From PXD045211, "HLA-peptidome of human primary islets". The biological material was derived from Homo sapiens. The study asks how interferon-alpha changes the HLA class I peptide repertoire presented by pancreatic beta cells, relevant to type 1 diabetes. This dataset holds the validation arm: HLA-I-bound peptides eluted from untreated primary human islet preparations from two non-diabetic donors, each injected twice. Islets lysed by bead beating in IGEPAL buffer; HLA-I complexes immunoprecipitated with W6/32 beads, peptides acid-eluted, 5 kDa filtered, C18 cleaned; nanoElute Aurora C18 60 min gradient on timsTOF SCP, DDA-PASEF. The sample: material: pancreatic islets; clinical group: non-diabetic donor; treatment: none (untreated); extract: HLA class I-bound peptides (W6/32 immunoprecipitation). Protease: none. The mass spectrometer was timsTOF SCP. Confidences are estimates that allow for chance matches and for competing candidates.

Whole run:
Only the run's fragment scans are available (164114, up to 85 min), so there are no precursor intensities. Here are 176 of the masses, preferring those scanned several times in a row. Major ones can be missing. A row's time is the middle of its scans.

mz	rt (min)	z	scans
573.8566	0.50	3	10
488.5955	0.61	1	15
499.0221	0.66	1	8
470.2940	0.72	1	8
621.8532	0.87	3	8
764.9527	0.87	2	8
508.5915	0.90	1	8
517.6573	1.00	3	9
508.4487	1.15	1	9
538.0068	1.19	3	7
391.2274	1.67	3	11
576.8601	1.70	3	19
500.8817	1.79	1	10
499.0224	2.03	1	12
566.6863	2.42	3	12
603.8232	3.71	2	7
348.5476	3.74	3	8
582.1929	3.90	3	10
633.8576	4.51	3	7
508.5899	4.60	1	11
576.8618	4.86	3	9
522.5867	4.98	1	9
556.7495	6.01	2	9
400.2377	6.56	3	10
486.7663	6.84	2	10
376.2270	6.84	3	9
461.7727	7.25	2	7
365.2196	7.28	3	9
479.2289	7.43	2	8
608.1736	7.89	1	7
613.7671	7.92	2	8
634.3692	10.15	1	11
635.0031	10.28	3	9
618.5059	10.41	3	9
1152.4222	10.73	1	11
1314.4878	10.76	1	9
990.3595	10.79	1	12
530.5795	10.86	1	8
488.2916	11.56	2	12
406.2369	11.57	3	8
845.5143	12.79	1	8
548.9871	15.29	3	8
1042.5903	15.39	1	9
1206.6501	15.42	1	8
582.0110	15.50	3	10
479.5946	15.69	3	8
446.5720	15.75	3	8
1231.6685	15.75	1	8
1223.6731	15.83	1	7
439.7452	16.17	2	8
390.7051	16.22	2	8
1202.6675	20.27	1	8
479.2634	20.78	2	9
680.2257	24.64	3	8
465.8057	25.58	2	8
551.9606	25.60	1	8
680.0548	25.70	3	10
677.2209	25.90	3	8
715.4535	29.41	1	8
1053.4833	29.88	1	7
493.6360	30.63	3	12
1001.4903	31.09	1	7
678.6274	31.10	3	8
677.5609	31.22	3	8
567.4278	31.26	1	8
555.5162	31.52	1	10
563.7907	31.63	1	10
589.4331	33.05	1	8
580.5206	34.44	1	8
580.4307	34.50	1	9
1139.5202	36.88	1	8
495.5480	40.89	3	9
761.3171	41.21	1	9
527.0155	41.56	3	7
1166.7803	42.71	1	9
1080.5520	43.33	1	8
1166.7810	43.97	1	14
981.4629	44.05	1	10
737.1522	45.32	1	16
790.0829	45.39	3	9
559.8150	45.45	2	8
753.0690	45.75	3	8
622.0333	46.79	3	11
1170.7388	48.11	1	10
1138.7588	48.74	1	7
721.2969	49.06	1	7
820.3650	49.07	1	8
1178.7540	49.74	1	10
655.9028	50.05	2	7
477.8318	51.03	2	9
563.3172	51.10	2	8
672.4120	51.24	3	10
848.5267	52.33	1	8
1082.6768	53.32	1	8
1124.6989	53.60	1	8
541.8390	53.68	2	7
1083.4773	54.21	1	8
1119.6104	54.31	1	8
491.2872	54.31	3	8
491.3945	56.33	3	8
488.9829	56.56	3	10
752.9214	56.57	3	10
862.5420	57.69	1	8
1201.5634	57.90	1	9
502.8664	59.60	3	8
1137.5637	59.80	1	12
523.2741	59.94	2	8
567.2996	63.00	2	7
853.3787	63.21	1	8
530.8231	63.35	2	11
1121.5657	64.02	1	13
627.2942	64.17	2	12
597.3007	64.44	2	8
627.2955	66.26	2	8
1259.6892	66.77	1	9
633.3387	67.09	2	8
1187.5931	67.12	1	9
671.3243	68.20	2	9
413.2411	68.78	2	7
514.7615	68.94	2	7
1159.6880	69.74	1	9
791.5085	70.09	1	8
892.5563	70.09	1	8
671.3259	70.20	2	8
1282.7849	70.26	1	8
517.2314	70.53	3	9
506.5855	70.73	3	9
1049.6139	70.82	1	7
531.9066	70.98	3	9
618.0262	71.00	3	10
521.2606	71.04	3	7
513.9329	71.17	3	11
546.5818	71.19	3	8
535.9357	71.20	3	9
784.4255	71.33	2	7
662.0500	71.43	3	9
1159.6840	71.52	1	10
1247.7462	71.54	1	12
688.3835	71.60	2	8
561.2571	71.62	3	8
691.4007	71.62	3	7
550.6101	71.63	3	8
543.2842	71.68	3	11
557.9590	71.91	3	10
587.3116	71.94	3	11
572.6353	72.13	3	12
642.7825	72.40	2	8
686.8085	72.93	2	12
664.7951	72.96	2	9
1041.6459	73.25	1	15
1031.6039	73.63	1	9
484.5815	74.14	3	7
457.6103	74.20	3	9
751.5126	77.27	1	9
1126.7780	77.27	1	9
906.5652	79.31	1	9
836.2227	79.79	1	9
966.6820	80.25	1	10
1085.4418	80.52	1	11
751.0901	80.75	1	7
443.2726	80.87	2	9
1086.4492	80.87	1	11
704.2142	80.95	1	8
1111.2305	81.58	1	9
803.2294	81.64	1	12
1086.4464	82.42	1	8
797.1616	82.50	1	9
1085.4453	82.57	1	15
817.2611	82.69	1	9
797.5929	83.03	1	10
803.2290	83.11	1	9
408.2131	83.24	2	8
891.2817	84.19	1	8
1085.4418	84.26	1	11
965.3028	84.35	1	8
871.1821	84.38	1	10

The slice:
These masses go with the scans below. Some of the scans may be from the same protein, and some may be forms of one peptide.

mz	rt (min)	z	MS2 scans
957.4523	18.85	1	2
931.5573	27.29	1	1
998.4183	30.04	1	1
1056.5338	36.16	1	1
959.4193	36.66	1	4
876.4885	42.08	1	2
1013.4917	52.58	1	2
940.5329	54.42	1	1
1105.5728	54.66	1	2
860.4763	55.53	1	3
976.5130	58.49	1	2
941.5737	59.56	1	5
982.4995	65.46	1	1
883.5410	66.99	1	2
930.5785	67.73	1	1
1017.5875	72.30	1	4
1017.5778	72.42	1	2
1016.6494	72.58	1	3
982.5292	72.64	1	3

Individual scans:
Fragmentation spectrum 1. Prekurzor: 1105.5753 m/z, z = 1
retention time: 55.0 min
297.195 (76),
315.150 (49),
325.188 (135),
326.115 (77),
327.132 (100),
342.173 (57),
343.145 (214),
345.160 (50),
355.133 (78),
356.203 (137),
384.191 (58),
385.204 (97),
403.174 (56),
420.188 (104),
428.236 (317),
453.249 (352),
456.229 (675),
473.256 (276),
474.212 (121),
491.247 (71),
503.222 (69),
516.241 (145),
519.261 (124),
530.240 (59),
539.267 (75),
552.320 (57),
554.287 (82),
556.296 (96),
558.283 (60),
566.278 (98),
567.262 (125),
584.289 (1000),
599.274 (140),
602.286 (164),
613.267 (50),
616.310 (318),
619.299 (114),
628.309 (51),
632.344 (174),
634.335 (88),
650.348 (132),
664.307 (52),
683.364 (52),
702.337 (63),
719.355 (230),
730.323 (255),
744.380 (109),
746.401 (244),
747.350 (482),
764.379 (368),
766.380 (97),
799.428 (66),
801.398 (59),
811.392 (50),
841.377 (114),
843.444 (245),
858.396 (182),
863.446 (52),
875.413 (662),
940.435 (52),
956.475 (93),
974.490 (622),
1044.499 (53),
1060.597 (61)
Fragment ions: a3 = 315.150, internal PNI = 325.188, b3 = 343.145, internal QYQ = 420.188, a4 = 428.236, internal PNIQ = 453.249, b4 = 456.229, internal NIQY = 519.261, a5 = 556.296, b5-H2O = 566.278, b5-NH3 = 567.262, b5 = 584.289, internal PNIQY = 616.310, y5 = 650.348, a6 = 719.355, b6-NH3 = 730.323, internal PNIQYQ = 744.380, b6 = 747.350, b7 = 875.413, b8-H2O = 956.475, b8 = 974.490
Suggested sequence: MPNIQYQVI
Posterior probability: 0.99
Other candidates: -

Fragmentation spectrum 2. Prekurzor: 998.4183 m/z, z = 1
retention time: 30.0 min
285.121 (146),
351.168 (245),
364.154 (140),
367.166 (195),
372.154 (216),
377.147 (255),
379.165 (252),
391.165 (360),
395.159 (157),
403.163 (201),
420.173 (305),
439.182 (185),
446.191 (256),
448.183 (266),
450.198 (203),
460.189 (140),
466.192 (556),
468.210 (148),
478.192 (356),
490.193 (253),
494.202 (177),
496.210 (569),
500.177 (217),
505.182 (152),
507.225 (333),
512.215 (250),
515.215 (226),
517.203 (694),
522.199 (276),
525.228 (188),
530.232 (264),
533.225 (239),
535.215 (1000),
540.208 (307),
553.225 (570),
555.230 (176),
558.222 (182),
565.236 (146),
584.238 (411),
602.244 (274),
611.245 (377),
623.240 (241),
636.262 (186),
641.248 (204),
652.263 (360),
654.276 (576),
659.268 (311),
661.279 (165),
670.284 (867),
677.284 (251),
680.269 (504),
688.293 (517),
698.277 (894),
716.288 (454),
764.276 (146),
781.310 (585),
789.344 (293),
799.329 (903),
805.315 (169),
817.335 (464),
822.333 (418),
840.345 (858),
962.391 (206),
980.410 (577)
Fragment ions: a4 = 351.168, b4 = 379.165, internal YGSS = 395.159, internal SSYT = 439.182, y3 = 446.191, b5-H2O = 448.183, b5 = 466.192, y4-H2O = 515.215, a6 = 525.228, y4 = 533.225, b6-H2O = 535.215, b6 = 553.225, y5-H2O = 602.244, y6-H2O = 659.268, y6 = 677.284, a7 = 688.293, b7-H2O = 698.277, b7 = 716.288, a8 = 789.344, b8-H2O = 799.329, b8 = 817.335, y7-H2O = 822.333, y7 = 840.345, precursor-H2O = 980.410
Suggested sequence: SAYGSSYTY
Posterior probability: 0.99
Other candidates: -

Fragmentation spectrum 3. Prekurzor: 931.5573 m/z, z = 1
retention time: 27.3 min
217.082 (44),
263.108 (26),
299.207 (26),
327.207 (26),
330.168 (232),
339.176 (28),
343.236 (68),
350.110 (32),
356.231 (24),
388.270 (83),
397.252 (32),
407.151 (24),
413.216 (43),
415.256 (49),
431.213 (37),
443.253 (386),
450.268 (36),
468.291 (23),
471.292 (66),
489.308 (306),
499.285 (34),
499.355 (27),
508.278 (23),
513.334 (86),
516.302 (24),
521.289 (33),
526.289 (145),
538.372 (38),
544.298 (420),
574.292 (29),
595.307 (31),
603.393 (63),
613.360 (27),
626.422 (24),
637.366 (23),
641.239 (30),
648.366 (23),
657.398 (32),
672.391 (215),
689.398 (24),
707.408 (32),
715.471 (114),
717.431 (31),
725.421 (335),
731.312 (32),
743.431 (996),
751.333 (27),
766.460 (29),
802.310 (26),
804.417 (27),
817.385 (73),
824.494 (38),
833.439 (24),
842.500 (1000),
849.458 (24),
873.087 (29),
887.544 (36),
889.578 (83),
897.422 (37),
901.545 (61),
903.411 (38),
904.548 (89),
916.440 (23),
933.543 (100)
Fragment ions: b2 = 217.082, internal KAV = 299.207, b3 = 330.168, internal ITK = 343.236, a4 = 415.256, b4 = 443.253, y5-H2O = 471.292, y5 = 489.308, a5 = 516.302, b5-H2O = 526.289, b5 = 544.298, b6 = 672.391, y7 = 715.471, b7-H2O = 725.421, b7 = 743.431, b8-H2O = 824.494, b8 = 842.500
Suggested sequence: SELITKAVA
Posterior probability: 0.99
Other candidates: -

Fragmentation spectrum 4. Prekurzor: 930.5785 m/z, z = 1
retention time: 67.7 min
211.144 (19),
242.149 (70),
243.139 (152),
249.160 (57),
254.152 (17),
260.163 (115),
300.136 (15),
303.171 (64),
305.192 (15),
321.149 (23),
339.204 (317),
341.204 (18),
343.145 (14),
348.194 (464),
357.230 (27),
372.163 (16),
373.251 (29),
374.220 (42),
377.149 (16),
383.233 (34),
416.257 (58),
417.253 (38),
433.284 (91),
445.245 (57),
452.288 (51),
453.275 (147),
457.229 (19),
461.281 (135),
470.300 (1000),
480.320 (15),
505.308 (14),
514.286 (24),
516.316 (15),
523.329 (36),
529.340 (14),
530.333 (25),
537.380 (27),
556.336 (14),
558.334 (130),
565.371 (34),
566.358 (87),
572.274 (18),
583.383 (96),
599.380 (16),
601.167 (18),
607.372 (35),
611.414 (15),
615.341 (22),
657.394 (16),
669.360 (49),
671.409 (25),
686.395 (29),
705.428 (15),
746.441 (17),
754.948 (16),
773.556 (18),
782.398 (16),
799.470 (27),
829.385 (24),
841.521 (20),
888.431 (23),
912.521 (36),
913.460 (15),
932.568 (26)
Fragment ions: internal IP = 211.144, y2-H2O = 242.149, y2 = 260.163, internal PIQ = 339.204, b3 = 348.194, y3 = 373.251, a4 = 433.284, internal AYIP = 445.245, y4-H2O = 452.288, y4-NH3 = 453.275, b4 = 461.281, y4 = 470.300, a5 = 530.333, b5 = 558.334, y5-NH3 = 566.358, y5 = 583.383, b6 = 671.409, y6 = 746.441, b7 = 799.470
Suggested sequence: IAYIPIQI
Posterior probability: 0.98
Other candidates: -

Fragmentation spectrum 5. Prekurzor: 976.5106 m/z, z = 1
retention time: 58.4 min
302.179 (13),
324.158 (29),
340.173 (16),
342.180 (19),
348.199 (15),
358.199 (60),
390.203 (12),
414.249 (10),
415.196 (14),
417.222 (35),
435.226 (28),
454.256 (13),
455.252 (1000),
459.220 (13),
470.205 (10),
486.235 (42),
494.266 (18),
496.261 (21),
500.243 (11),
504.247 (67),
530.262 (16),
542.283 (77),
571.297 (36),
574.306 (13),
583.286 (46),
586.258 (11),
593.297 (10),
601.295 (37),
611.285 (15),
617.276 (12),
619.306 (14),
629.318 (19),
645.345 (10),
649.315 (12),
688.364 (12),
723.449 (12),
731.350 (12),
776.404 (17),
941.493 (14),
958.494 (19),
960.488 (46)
Fragment ions: internal PPE = 324.158, b3 = 348.199, y3 = 358.199, b4-H2O = 417.222, b4 = 435.226, y4 = 455.252, b5-H2O = 504.247, y5 = 542.283, b6-H2O = 601.295, b6 = 619.306, y6 = 629.318, precursor-H2O = 958.494
Suggested sequence: SLFSSPPEI
Posterior probability: 0.99
Other candidates: -

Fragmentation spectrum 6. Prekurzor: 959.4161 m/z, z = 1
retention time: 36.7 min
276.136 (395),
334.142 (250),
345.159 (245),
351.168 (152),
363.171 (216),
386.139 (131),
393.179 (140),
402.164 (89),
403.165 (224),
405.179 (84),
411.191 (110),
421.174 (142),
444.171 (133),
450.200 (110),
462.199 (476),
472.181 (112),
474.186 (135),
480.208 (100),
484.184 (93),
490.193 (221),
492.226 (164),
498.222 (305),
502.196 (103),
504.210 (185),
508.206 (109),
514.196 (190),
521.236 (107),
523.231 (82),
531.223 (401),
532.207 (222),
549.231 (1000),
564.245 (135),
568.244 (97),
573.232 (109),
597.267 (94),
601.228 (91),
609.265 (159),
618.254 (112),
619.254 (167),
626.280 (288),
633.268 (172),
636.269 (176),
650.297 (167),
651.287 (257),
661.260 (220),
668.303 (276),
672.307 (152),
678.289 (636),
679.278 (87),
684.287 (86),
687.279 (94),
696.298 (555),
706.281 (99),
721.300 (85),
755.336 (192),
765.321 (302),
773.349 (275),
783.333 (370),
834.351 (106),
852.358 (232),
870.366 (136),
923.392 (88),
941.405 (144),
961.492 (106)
Fragment ions: internal FQ = 276.136, b3 = 334.142, internal FQS-H2O = 345.159, internal FQS = 363.171, y4-H2O = 393.179, internal EFQ = 405.179, y4 = 411.191, internal QSFS = 450.200, b4 = 462.199, y5-H2O = 480.208, y5 = 498.222, a5 = 521.236, b5-H2O = 531.223, b5-NH3 = 532.207, b5 = 549.231, y6 = 626.280, a6 = 668.303, b6-H2O = 678.289, b6-NH3 = 679.278, b6 = 696.298, y7-H2O = 755.336, b7-H2O = 765.321, y7 = 773.349, b7 = 783.333, b8-H2O = 852.358, b8 = 870.366, precursor-H2O = 941.405
Suggested sequence: GEFQSFSSA
Posterior probability: 0.99
Other candidates: -

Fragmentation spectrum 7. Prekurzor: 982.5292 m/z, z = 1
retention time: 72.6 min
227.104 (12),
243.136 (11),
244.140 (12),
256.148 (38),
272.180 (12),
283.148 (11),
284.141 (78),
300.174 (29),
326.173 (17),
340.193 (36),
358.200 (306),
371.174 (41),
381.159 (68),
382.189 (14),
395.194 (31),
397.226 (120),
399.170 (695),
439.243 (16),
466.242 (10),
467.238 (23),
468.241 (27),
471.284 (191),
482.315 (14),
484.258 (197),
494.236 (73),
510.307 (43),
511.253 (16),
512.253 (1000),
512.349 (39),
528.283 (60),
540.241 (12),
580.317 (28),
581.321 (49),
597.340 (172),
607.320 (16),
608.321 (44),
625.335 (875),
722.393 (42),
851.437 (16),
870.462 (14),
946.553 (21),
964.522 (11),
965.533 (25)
Fragment ions: internal PE = 227.104, y2-H2O = 243.136, internal PW-CO = 256.148, internal WL-CO = 272.180, internal PW = 284.141, internal WL = 300.174, y3-H2O = 340.193, y3 = 358.200, a3 = 371.174, internal PWL = 397.226, b3 = 399.170, y4 = 471.284, a4 = 484.258, internal PWLL = 510.307, b4 = 512.253, a5 = 597.340, b5 = 625.335, b6 = 722.393, b7 = 851.437, precursor-H2O = 964.522
Suggested sequence: DPWLLPEI
Posterior probability: 0.99
Other candidates: -

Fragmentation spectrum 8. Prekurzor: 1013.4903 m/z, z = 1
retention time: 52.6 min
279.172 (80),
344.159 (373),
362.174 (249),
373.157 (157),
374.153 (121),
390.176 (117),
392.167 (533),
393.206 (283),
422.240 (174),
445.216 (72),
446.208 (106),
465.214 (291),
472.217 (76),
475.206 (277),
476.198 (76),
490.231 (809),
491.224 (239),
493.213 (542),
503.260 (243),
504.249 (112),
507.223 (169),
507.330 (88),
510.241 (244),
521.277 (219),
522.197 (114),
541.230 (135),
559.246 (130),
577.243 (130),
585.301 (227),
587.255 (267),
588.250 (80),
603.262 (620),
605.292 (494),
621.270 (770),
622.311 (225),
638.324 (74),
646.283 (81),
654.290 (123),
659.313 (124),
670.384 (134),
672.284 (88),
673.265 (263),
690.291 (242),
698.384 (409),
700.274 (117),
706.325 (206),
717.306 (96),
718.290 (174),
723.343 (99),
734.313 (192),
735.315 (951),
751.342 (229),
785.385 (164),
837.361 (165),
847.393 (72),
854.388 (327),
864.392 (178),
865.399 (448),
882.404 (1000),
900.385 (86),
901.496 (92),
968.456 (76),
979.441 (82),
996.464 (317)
Fragment ions: y2 = 279.172, internal TQN = 344.159, internal PYT = 362.174, internal QNF = 390.176, b3 = 392.167, y3 = 393.206, a4 = 465.214, b4-H2O = 475.206, internal PYTQ = 490.231, internal TQNF = 491.224, b4 = 493.213, y4-H2O = 503.260, y4-NH3 = 504.249, internal YTQN = 507.223, y4 = 521.277, b5-H2O = 603.262, y5-NH3 = 605.292, b5 = 621.270, y5 = 622.311, b6-H2O = 717.306, b6-NH3 = 718.290, b6 = 735.315, internal PYTQNF = 751.342, y6 = 785.385, a7 = 854.388, b7-H2O = 864.392, y7-NH3 = 865.399, b7 = 882.404, precursor-NH3 = 996.464
Suggested sequence: MPYTQNFI
Posterior probability: 0.99
Other candidates: -

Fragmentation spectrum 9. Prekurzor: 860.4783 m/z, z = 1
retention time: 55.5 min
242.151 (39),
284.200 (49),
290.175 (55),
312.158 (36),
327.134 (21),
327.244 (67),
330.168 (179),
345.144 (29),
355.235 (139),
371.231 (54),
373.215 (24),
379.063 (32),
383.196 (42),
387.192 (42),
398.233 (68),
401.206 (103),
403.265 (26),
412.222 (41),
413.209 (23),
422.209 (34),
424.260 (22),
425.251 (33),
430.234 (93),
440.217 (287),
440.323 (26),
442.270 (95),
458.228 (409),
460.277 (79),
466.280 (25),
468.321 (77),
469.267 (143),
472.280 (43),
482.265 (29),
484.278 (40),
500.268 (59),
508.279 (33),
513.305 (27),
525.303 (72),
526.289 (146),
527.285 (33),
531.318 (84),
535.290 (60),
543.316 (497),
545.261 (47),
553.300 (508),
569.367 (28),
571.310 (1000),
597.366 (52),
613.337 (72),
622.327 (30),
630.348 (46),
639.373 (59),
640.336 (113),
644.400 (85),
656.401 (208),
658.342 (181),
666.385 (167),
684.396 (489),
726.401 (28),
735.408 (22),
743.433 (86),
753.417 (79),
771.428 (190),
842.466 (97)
Fragment ions: internal LAG = 242.151, internal GLL = 284.200, y3 = 290.175, b3 = 330.168, internal LAGL = 355.235, internal GLLS = 371.231, a4 = 373.215, b4-H2O = 383.196, b4 = 401.206, a5 = 430.234, b5-H2O = 440.217, y5-H2O = 442.270, b5 = 458.228, y5 = 460.277, y6-H2O = 513.305, y6 = 531.318, a6 = 543.316, b6-H2O = 553.300, b6 = 571.310, y7 = 644.400, a7 = 656.401, b7-H2O = 666.385, b7 = 684.396, a8 = 743.433, b8-H2O = 753.417, b8 = 771.428, precursor-H2O = 842.466
Suggested sequence: SELAGLLSA
Posterior probability: 0.98
Other candidates: -

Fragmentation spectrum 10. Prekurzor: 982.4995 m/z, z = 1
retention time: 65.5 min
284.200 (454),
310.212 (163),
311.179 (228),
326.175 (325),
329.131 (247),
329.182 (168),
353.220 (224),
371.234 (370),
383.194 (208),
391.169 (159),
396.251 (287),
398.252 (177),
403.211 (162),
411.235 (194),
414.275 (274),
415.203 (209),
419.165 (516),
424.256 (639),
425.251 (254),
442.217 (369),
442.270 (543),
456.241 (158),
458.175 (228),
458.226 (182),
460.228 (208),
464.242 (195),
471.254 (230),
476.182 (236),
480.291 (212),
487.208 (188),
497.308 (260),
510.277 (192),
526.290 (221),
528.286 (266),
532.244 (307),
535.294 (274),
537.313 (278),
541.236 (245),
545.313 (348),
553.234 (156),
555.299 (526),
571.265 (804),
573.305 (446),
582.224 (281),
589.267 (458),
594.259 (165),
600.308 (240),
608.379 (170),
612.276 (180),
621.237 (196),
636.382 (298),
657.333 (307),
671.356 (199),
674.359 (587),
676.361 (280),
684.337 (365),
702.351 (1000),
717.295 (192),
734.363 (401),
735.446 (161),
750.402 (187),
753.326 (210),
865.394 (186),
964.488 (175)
Fragment ions: b3 = 284.200, b4-H2O = 353.220, b4 = 371.234, a5 = 414.275, internal SAME = 419.165, b5-H2O = 424.256, b5 = 442.270, y4 = 541.236, a6 = 545.313, b6-H2O = 555.299, b6 = 573.305, y5-H2O = 594.259, y5 = 612.276, a7 = 674.359, b7-H2O = 684.337, b7 = 702.351, precursor-H2O = 964.488
Suggested sequence: GLLSAMEYV
Posterior probability: 0.99
Other candidates: -

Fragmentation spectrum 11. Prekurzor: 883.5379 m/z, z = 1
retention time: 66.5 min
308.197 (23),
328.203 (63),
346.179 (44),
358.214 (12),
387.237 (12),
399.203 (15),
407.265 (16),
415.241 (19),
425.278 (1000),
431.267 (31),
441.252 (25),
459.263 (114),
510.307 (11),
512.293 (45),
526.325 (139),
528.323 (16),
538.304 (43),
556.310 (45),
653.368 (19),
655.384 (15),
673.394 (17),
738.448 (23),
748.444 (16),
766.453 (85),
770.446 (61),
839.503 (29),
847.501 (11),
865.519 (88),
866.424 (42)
Fragment ions: internal PPI = 308.197, internal PFT = 346.179, b3 = 358.214, y4-H2O = 407.265, y4 = 425.278, a4 = 431.267, b4-H2O = 441.252, b4 = 459.263, y5 = 526.325, a5 = 528.323, b5-H2O = 538.304, b5 = 556.310, b6 = 653.368, y6-H2O = 655.384, y6 = 673.394, a7 = 738.448, b7-H2O = 748.444, b7 = 766.453, y7 = 770.446, precursor-H2O = 865.519
Suggested sequence: LPFTPPIV
Posterior probability: 0.99
Other candidates: -

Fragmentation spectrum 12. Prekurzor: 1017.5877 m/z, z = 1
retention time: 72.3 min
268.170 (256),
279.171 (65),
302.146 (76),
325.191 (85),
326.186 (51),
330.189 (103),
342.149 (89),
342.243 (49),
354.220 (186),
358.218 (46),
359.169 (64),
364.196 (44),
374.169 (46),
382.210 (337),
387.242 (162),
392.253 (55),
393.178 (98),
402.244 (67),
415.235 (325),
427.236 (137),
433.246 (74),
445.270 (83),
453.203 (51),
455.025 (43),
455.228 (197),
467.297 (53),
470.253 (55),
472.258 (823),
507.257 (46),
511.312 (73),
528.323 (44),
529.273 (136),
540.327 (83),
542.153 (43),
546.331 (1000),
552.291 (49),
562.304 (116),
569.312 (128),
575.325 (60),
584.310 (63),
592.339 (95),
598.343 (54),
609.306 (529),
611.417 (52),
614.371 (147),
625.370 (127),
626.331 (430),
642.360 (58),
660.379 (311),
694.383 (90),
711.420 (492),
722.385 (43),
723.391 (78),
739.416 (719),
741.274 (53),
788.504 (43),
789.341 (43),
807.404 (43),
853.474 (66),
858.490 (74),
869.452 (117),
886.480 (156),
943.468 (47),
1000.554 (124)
Fragment ions: internal PGL = 268.170, y2 = 279.171, internal PIN = 325.191, b3 = 358.218, internal INPG = 382.210, y3 = 392.253, internal PGLF = 415.235, b4-NH3 = 455.228, b4 = 472.258, y5 = 546.331, b5-NH3 = 552.291, b5 = 569.312, internal PINPGL = 592.339, a6 = 598.343, b6-NH3 = 609.306, b6 = 626.331, y6 = 660.379, a7 = 711.420, b7-NH3 = 722.385, b7 = 739.416, y8-NH3 = 853.474, a8 = 858.490, b8-NH3 = 869.452, b8 = 886.480, precursor-NH3 = 1000.554
Suggested sequence: FPINPGLFI
Posterior probability: 0.99
Other candidates: -

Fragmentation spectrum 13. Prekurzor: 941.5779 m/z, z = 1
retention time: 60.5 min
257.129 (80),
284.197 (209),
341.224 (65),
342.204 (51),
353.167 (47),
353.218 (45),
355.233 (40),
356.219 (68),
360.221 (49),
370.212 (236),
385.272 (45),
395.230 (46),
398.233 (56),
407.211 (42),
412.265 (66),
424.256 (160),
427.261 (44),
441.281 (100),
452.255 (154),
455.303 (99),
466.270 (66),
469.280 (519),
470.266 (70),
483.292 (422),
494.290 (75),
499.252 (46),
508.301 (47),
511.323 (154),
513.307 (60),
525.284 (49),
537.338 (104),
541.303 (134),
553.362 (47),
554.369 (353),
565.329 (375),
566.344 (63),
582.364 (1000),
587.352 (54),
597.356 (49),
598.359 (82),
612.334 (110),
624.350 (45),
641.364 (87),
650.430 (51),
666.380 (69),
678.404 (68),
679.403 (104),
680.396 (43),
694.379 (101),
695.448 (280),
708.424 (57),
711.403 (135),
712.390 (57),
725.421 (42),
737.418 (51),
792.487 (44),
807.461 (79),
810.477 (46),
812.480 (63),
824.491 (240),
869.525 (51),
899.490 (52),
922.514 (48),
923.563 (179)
Fragment ions: internal AAN = 257.129, b3 = 284.197, internal NIL = 341.224, y3-H2O = 342.204, b4 = 355.233, internal ILE = 356.219, y3 = 360.221, internal IAAN = 370.212, a5 = 441.281, b5-NH3 = 452.255, b5 = 469.280, internal NILE = 470.266, a6 = 554.369, b6-NH3 = 565.329, b6 = 582.364, y5 = 587.352, y6-NH3 = 641.364, b7 = 695.448, y7-H2O = 711.403, y7-NH3 = 712.390, b8-NH3 = 807.461, b8 = 824.491, precursor-H2O = 923.563
Suggested sequence: VIAANILEV
Posterior probability: 0.99
Other candidates: -

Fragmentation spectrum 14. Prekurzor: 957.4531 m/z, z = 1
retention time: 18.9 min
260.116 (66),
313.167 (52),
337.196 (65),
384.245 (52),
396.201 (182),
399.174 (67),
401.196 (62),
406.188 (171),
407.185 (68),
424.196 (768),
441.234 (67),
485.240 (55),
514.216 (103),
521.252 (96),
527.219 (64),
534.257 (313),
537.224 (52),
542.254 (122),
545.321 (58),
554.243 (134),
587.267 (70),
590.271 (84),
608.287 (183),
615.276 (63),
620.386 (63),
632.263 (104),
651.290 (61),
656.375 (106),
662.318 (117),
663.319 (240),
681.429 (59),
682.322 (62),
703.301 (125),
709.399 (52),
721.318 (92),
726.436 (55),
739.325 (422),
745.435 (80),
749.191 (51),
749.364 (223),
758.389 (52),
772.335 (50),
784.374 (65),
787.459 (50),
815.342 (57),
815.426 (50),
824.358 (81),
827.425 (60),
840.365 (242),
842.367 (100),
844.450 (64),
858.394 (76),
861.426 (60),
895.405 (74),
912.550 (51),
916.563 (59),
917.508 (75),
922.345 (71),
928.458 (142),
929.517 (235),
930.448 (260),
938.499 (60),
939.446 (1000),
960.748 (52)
Fragment ions: a4 = 396.201, b4-H2O = 406.188, b4-NH3 = 407.185, b4 = 424.196, b5 = 521.252, y5 = 534.257, b6-H2O = 590.271, b6 = 608.287, y6 = 662.318, b7-H2O = 721.318, b7 = 739.325, y7 = 749.364, b8 = 840.365, precursor-H2O = 939.446
Suggested sequence: HASQPSMTV
Posterior probability: 0.99
Other candidates: -

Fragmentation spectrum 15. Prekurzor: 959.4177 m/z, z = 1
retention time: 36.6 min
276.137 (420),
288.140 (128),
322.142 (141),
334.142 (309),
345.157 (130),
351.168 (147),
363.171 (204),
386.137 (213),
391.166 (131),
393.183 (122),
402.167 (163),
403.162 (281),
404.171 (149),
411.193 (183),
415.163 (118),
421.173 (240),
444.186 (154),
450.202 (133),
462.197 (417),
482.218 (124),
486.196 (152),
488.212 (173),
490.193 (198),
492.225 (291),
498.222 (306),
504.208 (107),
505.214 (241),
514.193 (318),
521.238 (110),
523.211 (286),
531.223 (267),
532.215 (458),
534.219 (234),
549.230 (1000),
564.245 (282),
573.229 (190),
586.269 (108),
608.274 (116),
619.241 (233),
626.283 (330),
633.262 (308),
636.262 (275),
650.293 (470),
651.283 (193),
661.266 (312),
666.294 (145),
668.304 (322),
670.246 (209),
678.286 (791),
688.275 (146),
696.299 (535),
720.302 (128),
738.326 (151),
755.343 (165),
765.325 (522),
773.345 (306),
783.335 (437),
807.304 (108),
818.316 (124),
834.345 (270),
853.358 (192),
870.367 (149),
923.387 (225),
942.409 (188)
Same precursor as scan 6 and at about the same time. Recurring here: scan 6's b5, b6, b7, b8, y4, y5, y6 and y7.
Fragment ions: internal FQ = 276.137, internal SFS = 322.142, b3 = 334.142, internal FQS-H2O = 345.157, internal FQS = 363.171, y4-H2O = 393.183, y4 = 411.193, b4-H2O = 444.186, internal QSFS = 450.202, b4 = 462.197, y5 = 498.222, a5 = 521.238, b5-H2O = 531.223, b5-NH3 = 532.215, b5 = 549.230, y6-H2O = 608.274, y6 = 626.283, a6 = 668.304, b6-H2O = 678.286, b6 = 696.299, y7-H2O = 755.343, b7-H2O = 765.325, y7 = 773.345, b7 = 783.335, b8-NH3 = 853.358, b8 = 870.367, precursor-NH3 = 942.409
Suggested sequence: GEFQSFSSA
Posterior probability: 0.99
Other candidates: -

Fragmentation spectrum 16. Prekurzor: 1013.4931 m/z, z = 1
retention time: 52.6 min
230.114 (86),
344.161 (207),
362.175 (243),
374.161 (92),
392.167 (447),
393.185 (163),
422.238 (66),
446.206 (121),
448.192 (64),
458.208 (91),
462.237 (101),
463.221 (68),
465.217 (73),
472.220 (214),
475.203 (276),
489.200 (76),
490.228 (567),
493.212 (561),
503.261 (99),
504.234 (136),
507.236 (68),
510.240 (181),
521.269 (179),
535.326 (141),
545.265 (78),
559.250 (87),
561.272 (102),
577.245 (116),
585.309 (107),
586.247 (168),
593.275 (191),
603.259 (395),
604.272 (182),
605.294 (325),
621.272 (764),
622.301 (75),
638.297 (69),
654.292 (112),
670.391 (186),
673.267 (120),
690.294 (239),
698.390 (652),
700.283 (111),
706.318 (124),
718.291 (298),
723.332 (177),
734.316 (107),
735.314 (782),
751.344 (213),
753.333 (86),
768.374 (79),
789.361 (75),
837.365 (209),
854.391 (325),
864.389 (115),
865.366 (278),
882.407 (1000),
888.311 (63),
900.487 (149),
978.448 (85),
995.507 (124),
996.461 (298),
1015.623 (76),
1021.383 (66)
Same precursor as scan 8 and at about the same time. Recurring here: scan 8's b3, b4, b5, b6, b7, y4 and y5.
Fragment ions: internal TQ = 230.114, internal TQN = 344.161, internal PYT = 362.175, b3 = 392.167, a4 = 465.217, b4-H2O = 475.203, internal PYTQ = 490.228, b4 = 493.212, y4-H2O = 503.261, y4-NH3 = 504.234, y4 = 521.269, a5 = 593.275, b5-H2O = 603.259, internal PYTQN = 604.272, y5-NH3 = 605.294, b5 = 621.272, y5 = 622.301, b6-NH3 = 718.291, b6 = 735.314, internal PYTQNF = 751.344, y6-NH3 = 768.374, a7 = 854.391, b7-H2O = 864.389, b7-NH3 = 865.366, b7 = 882.407, precursor-NH3 = 996.461
Suggested sequence: MPYTQNFI
Posterior probability: 0.99
Other candidates: -
Probably co-isolated: LPPNLYPTV [z=1] - b4 = 422.238, b5 = 535.326, b6 = 698.390, y8 = 900.487

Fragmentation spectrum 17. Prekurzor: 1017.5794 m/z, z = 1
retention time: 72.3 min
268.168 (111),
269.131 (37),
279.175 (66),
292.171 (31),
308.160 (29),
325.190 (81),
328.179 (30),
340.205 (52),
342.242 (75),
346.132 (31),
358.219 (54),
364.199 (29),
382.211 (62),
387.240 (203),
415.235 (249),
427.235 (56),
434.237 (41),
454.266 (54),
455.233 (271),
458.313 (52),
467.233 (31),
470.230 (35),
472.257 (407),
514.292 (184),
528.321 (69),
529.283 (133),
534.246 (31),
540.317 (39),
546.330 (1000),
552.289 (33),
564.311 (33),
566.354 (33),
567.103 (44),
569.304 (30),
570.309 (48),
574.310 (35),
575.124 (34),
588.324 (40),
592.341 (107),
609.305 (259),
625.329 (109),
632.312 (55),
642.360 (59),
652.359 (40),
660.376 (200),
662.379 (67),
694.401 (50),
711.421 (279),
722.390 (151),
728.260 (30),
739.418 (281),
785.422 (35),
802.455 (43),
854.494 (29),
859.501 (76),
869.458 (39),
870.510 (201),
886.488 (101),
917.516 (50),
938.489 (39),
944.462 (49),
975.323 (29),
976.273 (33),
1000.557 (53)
Same precursor as scan 12 and at about the same time. The peaks in common include scan 12's b3, b4, b5, b7, b8, y2, y5 and y6.
Fragment ions: internal PGL = 268.168, internal NPG = 269.131, y2 = 279.175, internal PIN = 325.190, b3 = 358.219, internal INPG = 382.211, internal PGLF = 415.235, b4-NH3 = 455.233, b4 = 472.257, y5 = 546.330, b5-NH3 = 552.289, b5 = 569.304, internal PINPGL = 592.341, b6-NH3 = 609.305, y6 = 660.376, a7 = 711.421, b7-NH3 = 722.390, b7 = 739.418, b8-NH3 = 869.458, y8 = 870.510, b8 = 886.488, precursor-NH3 = 1000.557
Suggested sequence: FPINPGLFI
Posterior probability: 0.99
Other candidates: -

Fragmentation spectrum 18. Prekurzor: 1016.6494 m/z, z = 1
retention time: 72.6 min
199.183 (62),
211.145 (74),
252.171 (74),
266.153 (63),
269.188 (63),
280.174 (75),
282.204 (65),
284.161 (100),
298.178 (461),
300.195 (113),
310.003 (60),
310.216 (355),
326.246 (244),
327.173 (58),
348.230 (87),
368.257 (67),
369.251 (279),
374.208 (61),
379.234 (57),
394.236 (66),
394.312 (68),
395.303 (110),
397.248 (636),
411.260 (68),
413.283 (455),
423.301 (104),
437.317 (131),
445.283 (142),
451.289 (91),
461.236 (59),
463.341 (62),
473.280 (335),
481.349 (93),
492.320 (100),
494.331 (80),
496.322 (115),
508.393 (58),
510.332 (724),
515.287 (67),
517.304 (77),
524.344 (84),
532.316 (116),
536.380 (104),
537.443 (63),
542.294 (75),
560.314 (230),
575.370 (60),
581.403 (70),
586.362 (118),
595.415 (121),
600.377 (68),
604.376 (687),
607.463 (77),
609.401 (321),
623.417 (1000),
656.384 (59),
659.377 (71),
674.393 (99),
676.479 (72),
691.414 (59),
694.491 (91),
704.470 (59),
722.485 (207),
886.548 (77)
Fragment ions: a2 = 199.183, internal VSP-H2O = 266.153, internal VSP = 284.161, internal SPL = 298.178, internal LVS = 300.195, internal PLV = 310.216, b3 = 326.246, y3 = 394.236, internal LVSP = 397.248, b4 = 413.283, internal PLVY = 473.280, b5-H2O = 492.320, b5 = 510.332, a6 = 595.415, y5 = 604.376, b6 = 623.417, y6 = 691.414, a7 = 694.491, b7-H2O = 704.470, b7 = 722.485
Suggested sequence: ILVSPLVYL
Posterior probability: 0.98
Other candidates: -

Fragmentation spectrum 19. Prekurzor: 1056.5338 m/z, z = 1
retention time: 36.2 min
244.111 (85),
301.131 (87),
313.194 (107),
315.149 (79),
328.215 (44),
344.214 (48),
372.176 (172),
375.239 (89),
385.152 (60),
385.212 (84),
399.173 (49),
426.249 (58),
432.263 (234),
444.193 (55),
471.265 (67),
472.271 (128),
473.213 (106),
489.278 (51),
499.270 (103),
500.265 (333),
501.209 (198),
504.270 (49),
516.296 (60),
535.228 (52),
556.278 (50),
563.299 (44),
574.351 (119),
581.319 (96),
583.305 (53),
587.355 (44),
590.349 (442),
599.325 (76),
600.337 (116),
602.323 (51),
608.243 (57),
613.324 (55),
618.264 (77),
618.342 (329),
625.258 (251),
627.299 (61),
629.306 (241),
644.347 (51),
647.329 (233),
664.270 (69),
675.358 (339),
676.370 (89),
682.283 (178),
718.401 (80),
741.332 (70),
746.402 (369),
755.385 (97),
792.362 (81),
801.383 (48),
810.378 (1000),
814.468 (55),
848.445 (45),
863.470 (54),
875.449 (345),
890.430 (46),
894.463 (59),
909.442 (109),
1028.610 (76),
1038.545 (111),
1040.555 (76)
Fragment ions: internal GW = 244.111, internal GWG = 301.131, internal WGA = 315.149, b3 = 375.239, b4 = 432.263, internal WGAE = 444.193, internal VKGW = 471.265, a5 = 590.349, b5-H2O = 600.337, b5 = 618.342, y5 = 625.258, y6-H2O = 664.270, b6 = 675.358, b6 isotope = 676.370, y6 = 682.283, a7 = 718.401, b7 = 746.402, y7-H2O = 792.362, y7 = 810.378, b8 = 875.449, y8 = 909.442
Suggested sequence: FVKGWGAEY
Posterior probability: 0.99
Other candidates: -

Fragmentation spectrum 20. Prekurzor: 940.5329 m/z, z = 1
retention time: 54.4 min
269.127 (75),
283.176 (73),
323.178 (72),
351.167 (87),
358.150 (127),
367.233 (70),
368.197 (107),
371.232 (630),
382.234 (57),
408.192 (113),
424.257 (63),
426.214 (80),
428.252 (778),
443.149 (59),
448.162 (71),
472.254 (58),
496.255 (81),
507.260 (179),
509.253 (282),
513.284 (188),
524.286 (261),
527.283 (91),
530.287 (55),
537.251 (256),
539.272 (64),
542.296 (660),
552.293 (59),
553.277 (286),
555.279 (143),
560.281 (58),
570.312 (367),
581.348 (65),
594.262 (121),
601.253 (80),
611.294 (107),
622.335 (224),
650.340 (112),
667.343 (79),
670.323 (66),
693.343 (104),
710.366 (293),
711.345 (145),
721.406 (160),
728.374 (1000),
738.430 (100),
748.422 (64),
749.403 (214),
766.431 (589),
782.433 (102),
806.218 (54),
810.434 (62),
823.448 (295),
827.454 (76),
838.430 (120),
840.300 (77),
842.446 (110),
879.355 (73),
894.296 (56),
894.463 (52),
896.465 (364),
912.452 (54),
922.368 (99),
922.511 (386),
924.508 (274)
Fragment ions: internal NGP = 269.127, internal WNG = 358.150, internal NGPV = 368.197, y4 = 371.232, y5 = 428.252, b4-NH3 = 496.255, b4 = 513.284, y6 = 542.296, b5-H2O = 552.293, b5-NH3 = 553.277, b5 = 570.312, b6-NH3 = 650.340, y7-NH3 = 711.345, y7 = 728.374, a7 = 738.430, b7-H2O = 748.422, b7-NH3 = 749.403, b7 = 766.431, y8-NH3 = 810.434, b8 = 823.448, y8 = 827.454, precursor-H2O = 922.511
Suggested sequence: IVWNGPVGV
Posterior probability: 0.99
Other candidates: -

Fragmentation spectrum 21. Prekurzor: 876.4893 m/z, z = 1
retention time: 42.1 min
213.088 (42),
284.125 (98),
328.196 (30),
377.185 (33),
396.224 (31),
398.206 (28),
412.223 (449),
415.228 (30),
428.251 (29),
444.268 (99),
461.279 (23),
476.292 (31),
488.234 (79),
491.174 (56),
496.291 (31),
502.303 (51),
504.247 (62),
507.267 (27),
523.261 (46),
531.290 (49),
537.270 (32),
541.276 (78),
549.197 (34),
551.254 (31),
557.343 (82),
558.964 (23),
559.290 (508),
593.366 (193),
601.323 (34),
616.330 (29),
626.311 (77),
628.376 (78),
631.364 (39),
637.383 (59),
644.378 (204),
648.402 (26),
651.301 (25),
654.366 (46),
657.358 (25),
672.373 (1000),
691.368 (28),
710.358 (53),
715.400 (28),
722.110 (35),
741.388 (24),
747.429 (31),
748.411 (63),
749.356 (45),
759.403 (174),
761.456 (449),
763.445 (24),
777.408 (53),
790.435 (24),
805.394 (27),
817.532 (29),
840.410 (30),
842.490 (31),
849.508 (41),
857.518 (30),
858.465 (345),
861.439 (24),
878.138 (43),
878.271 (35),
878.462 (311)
Fragment ions: b2 = 213.088, b3 = 284.125, b4 = 412.223, internal PAKF = 444.268, internal KFIS = 476.292, a5 = 531.290, b5-H2O = 541.276, internal PAKFI = 557.343, b5 = 559.290, y5 = 593.366, a6 = 644.378, b6-H2O = 654.366, b6 = 672.373, b7-H2O = 741.388, b7 = 759.403, y7 = 761.456, precursor-H2O = 858.465
Suggested sequence: DPAKFISV
Posterior probability: 0.99
Other candidates: -

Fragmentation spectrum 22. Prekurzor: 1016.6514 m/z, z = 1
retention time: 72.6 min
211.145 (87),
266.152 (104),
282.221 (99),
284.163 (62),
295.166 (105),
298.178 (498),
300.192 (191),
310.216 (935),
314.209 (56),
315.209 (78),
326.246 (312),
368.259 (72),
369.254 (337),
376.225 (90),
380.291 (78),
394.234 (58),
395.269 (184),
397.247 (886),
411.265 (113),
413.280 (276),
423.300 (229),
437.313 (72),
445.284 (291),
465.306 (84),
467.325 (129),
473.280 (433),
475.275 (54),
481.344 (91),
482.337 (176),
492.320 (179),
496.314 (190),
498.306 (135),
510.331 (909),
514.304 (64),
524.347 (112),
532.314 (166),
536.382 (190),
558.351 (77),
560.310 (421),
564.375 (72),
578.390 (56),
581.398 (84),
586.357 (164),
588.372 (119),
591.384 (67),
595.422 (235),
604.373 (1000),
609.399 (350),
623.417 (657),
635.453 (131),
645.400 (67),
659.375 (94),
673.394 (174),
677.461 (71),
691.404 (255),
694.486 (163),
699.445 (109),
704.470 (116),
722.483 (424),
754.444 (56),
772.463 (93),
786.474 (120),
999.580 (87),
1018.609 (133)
Same precursor as scan 18 and at about the same time. Shared peaks include that scan's b3, b4, b5, b6, b7, y3, y5 and y6.
Fragment ions: internal VSP-H2O = 266.152, internal VSP = 284.163, y2 = 295.166, internal SPL = 298.178, internal LVS = 300.192, internal PLV = 310.216, b3 = 326.246, y3-H2O = 376.225, y3 = 394.234, b4-H2O = 395.269, internal LVSP = 397.247, b4 = 413.280, internal PLVY = 473.280, a5 = 482.337, b5-H2O = 492.320, b5 = 510.331, a6 = 595.422, y5 = 604.373, b6 = 623.417, y6-H2O = 673.394, y6 = 691.404, a7 = 694.486, b7-H2O = 704.470, b7 = 722.483, y7-H2O = 772.463
Suggested sequence: ILVSPLVYL
Posterior probability: 0.99
Other candidates: -

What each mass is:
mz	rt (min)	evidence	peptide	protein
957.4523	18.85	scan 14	HASQPSMTV	SMAD3
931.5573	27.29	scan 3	SELITKAVA	H1-4 (or a close relative)
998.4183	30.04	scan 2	SAYGSSYTY	YTHDF1
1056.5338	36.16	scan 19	FVKGWGAEY	SMAD3 (or a close relative)
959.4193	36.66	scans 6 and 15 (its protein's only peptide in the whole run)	GEFQSFSSA	C7 (rests on one peptide)
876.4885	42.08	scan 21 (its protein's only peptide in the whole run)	DPAKFISV	GPN2 (rests on one peptide)
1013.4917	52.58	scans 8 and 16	MPYTQNFI	AHR
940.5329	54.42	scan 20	IVWNGPVGV	PGK1
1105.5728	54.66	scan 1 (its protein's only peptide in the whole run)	MPNIQYQVI	SP1 (rests on one peptide)
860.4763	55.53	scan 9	SELAGLLSA	STAT3
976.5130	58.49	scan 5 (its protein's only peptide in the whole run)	SLFSSPPEI	STXBP4 (rests on one peptide)
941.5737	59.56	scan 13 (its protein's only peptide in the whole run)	VIAANILEV	PFKFB2 (rests on one peptide)
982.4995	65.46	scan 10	GLLSAMEYV	STAT3
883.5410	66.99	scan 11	LPFTPPIV	SMAD3
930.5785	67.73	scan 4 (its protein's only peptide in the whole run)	IAYIPIQI	LRRC8A (rests on one peptide)
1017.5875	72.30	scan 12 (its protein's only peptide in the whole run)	FPINPGLFI	CXXC5 (rests on one peptide)
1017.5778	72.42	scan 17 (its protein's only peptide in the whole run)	FPINPGLFI	CXXC5 (rests on one peptide)
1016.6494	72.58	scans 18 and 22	ILVSPLVYL	STAT3
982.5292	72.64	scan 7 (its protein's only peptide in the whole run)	DPWLLPEI	PARP12 (rests on one peptide)

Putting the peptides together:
- Scans 9, 10, 18 and 22: 3 peptides of Signal transducer and activator of transcription 3 (STAT3, P40763). These scans cover residues 219-231 and 665-673 of its 770 residues.
- Scans 11, 14 and 19: 3 peptides of Mothers against decapentaplegic homolog 3 (SMAD3, P84022). These scans cover residues 5-12, 249-257 and 376-384 of its 425 residues. 1 of the peptides could also come from a close relative.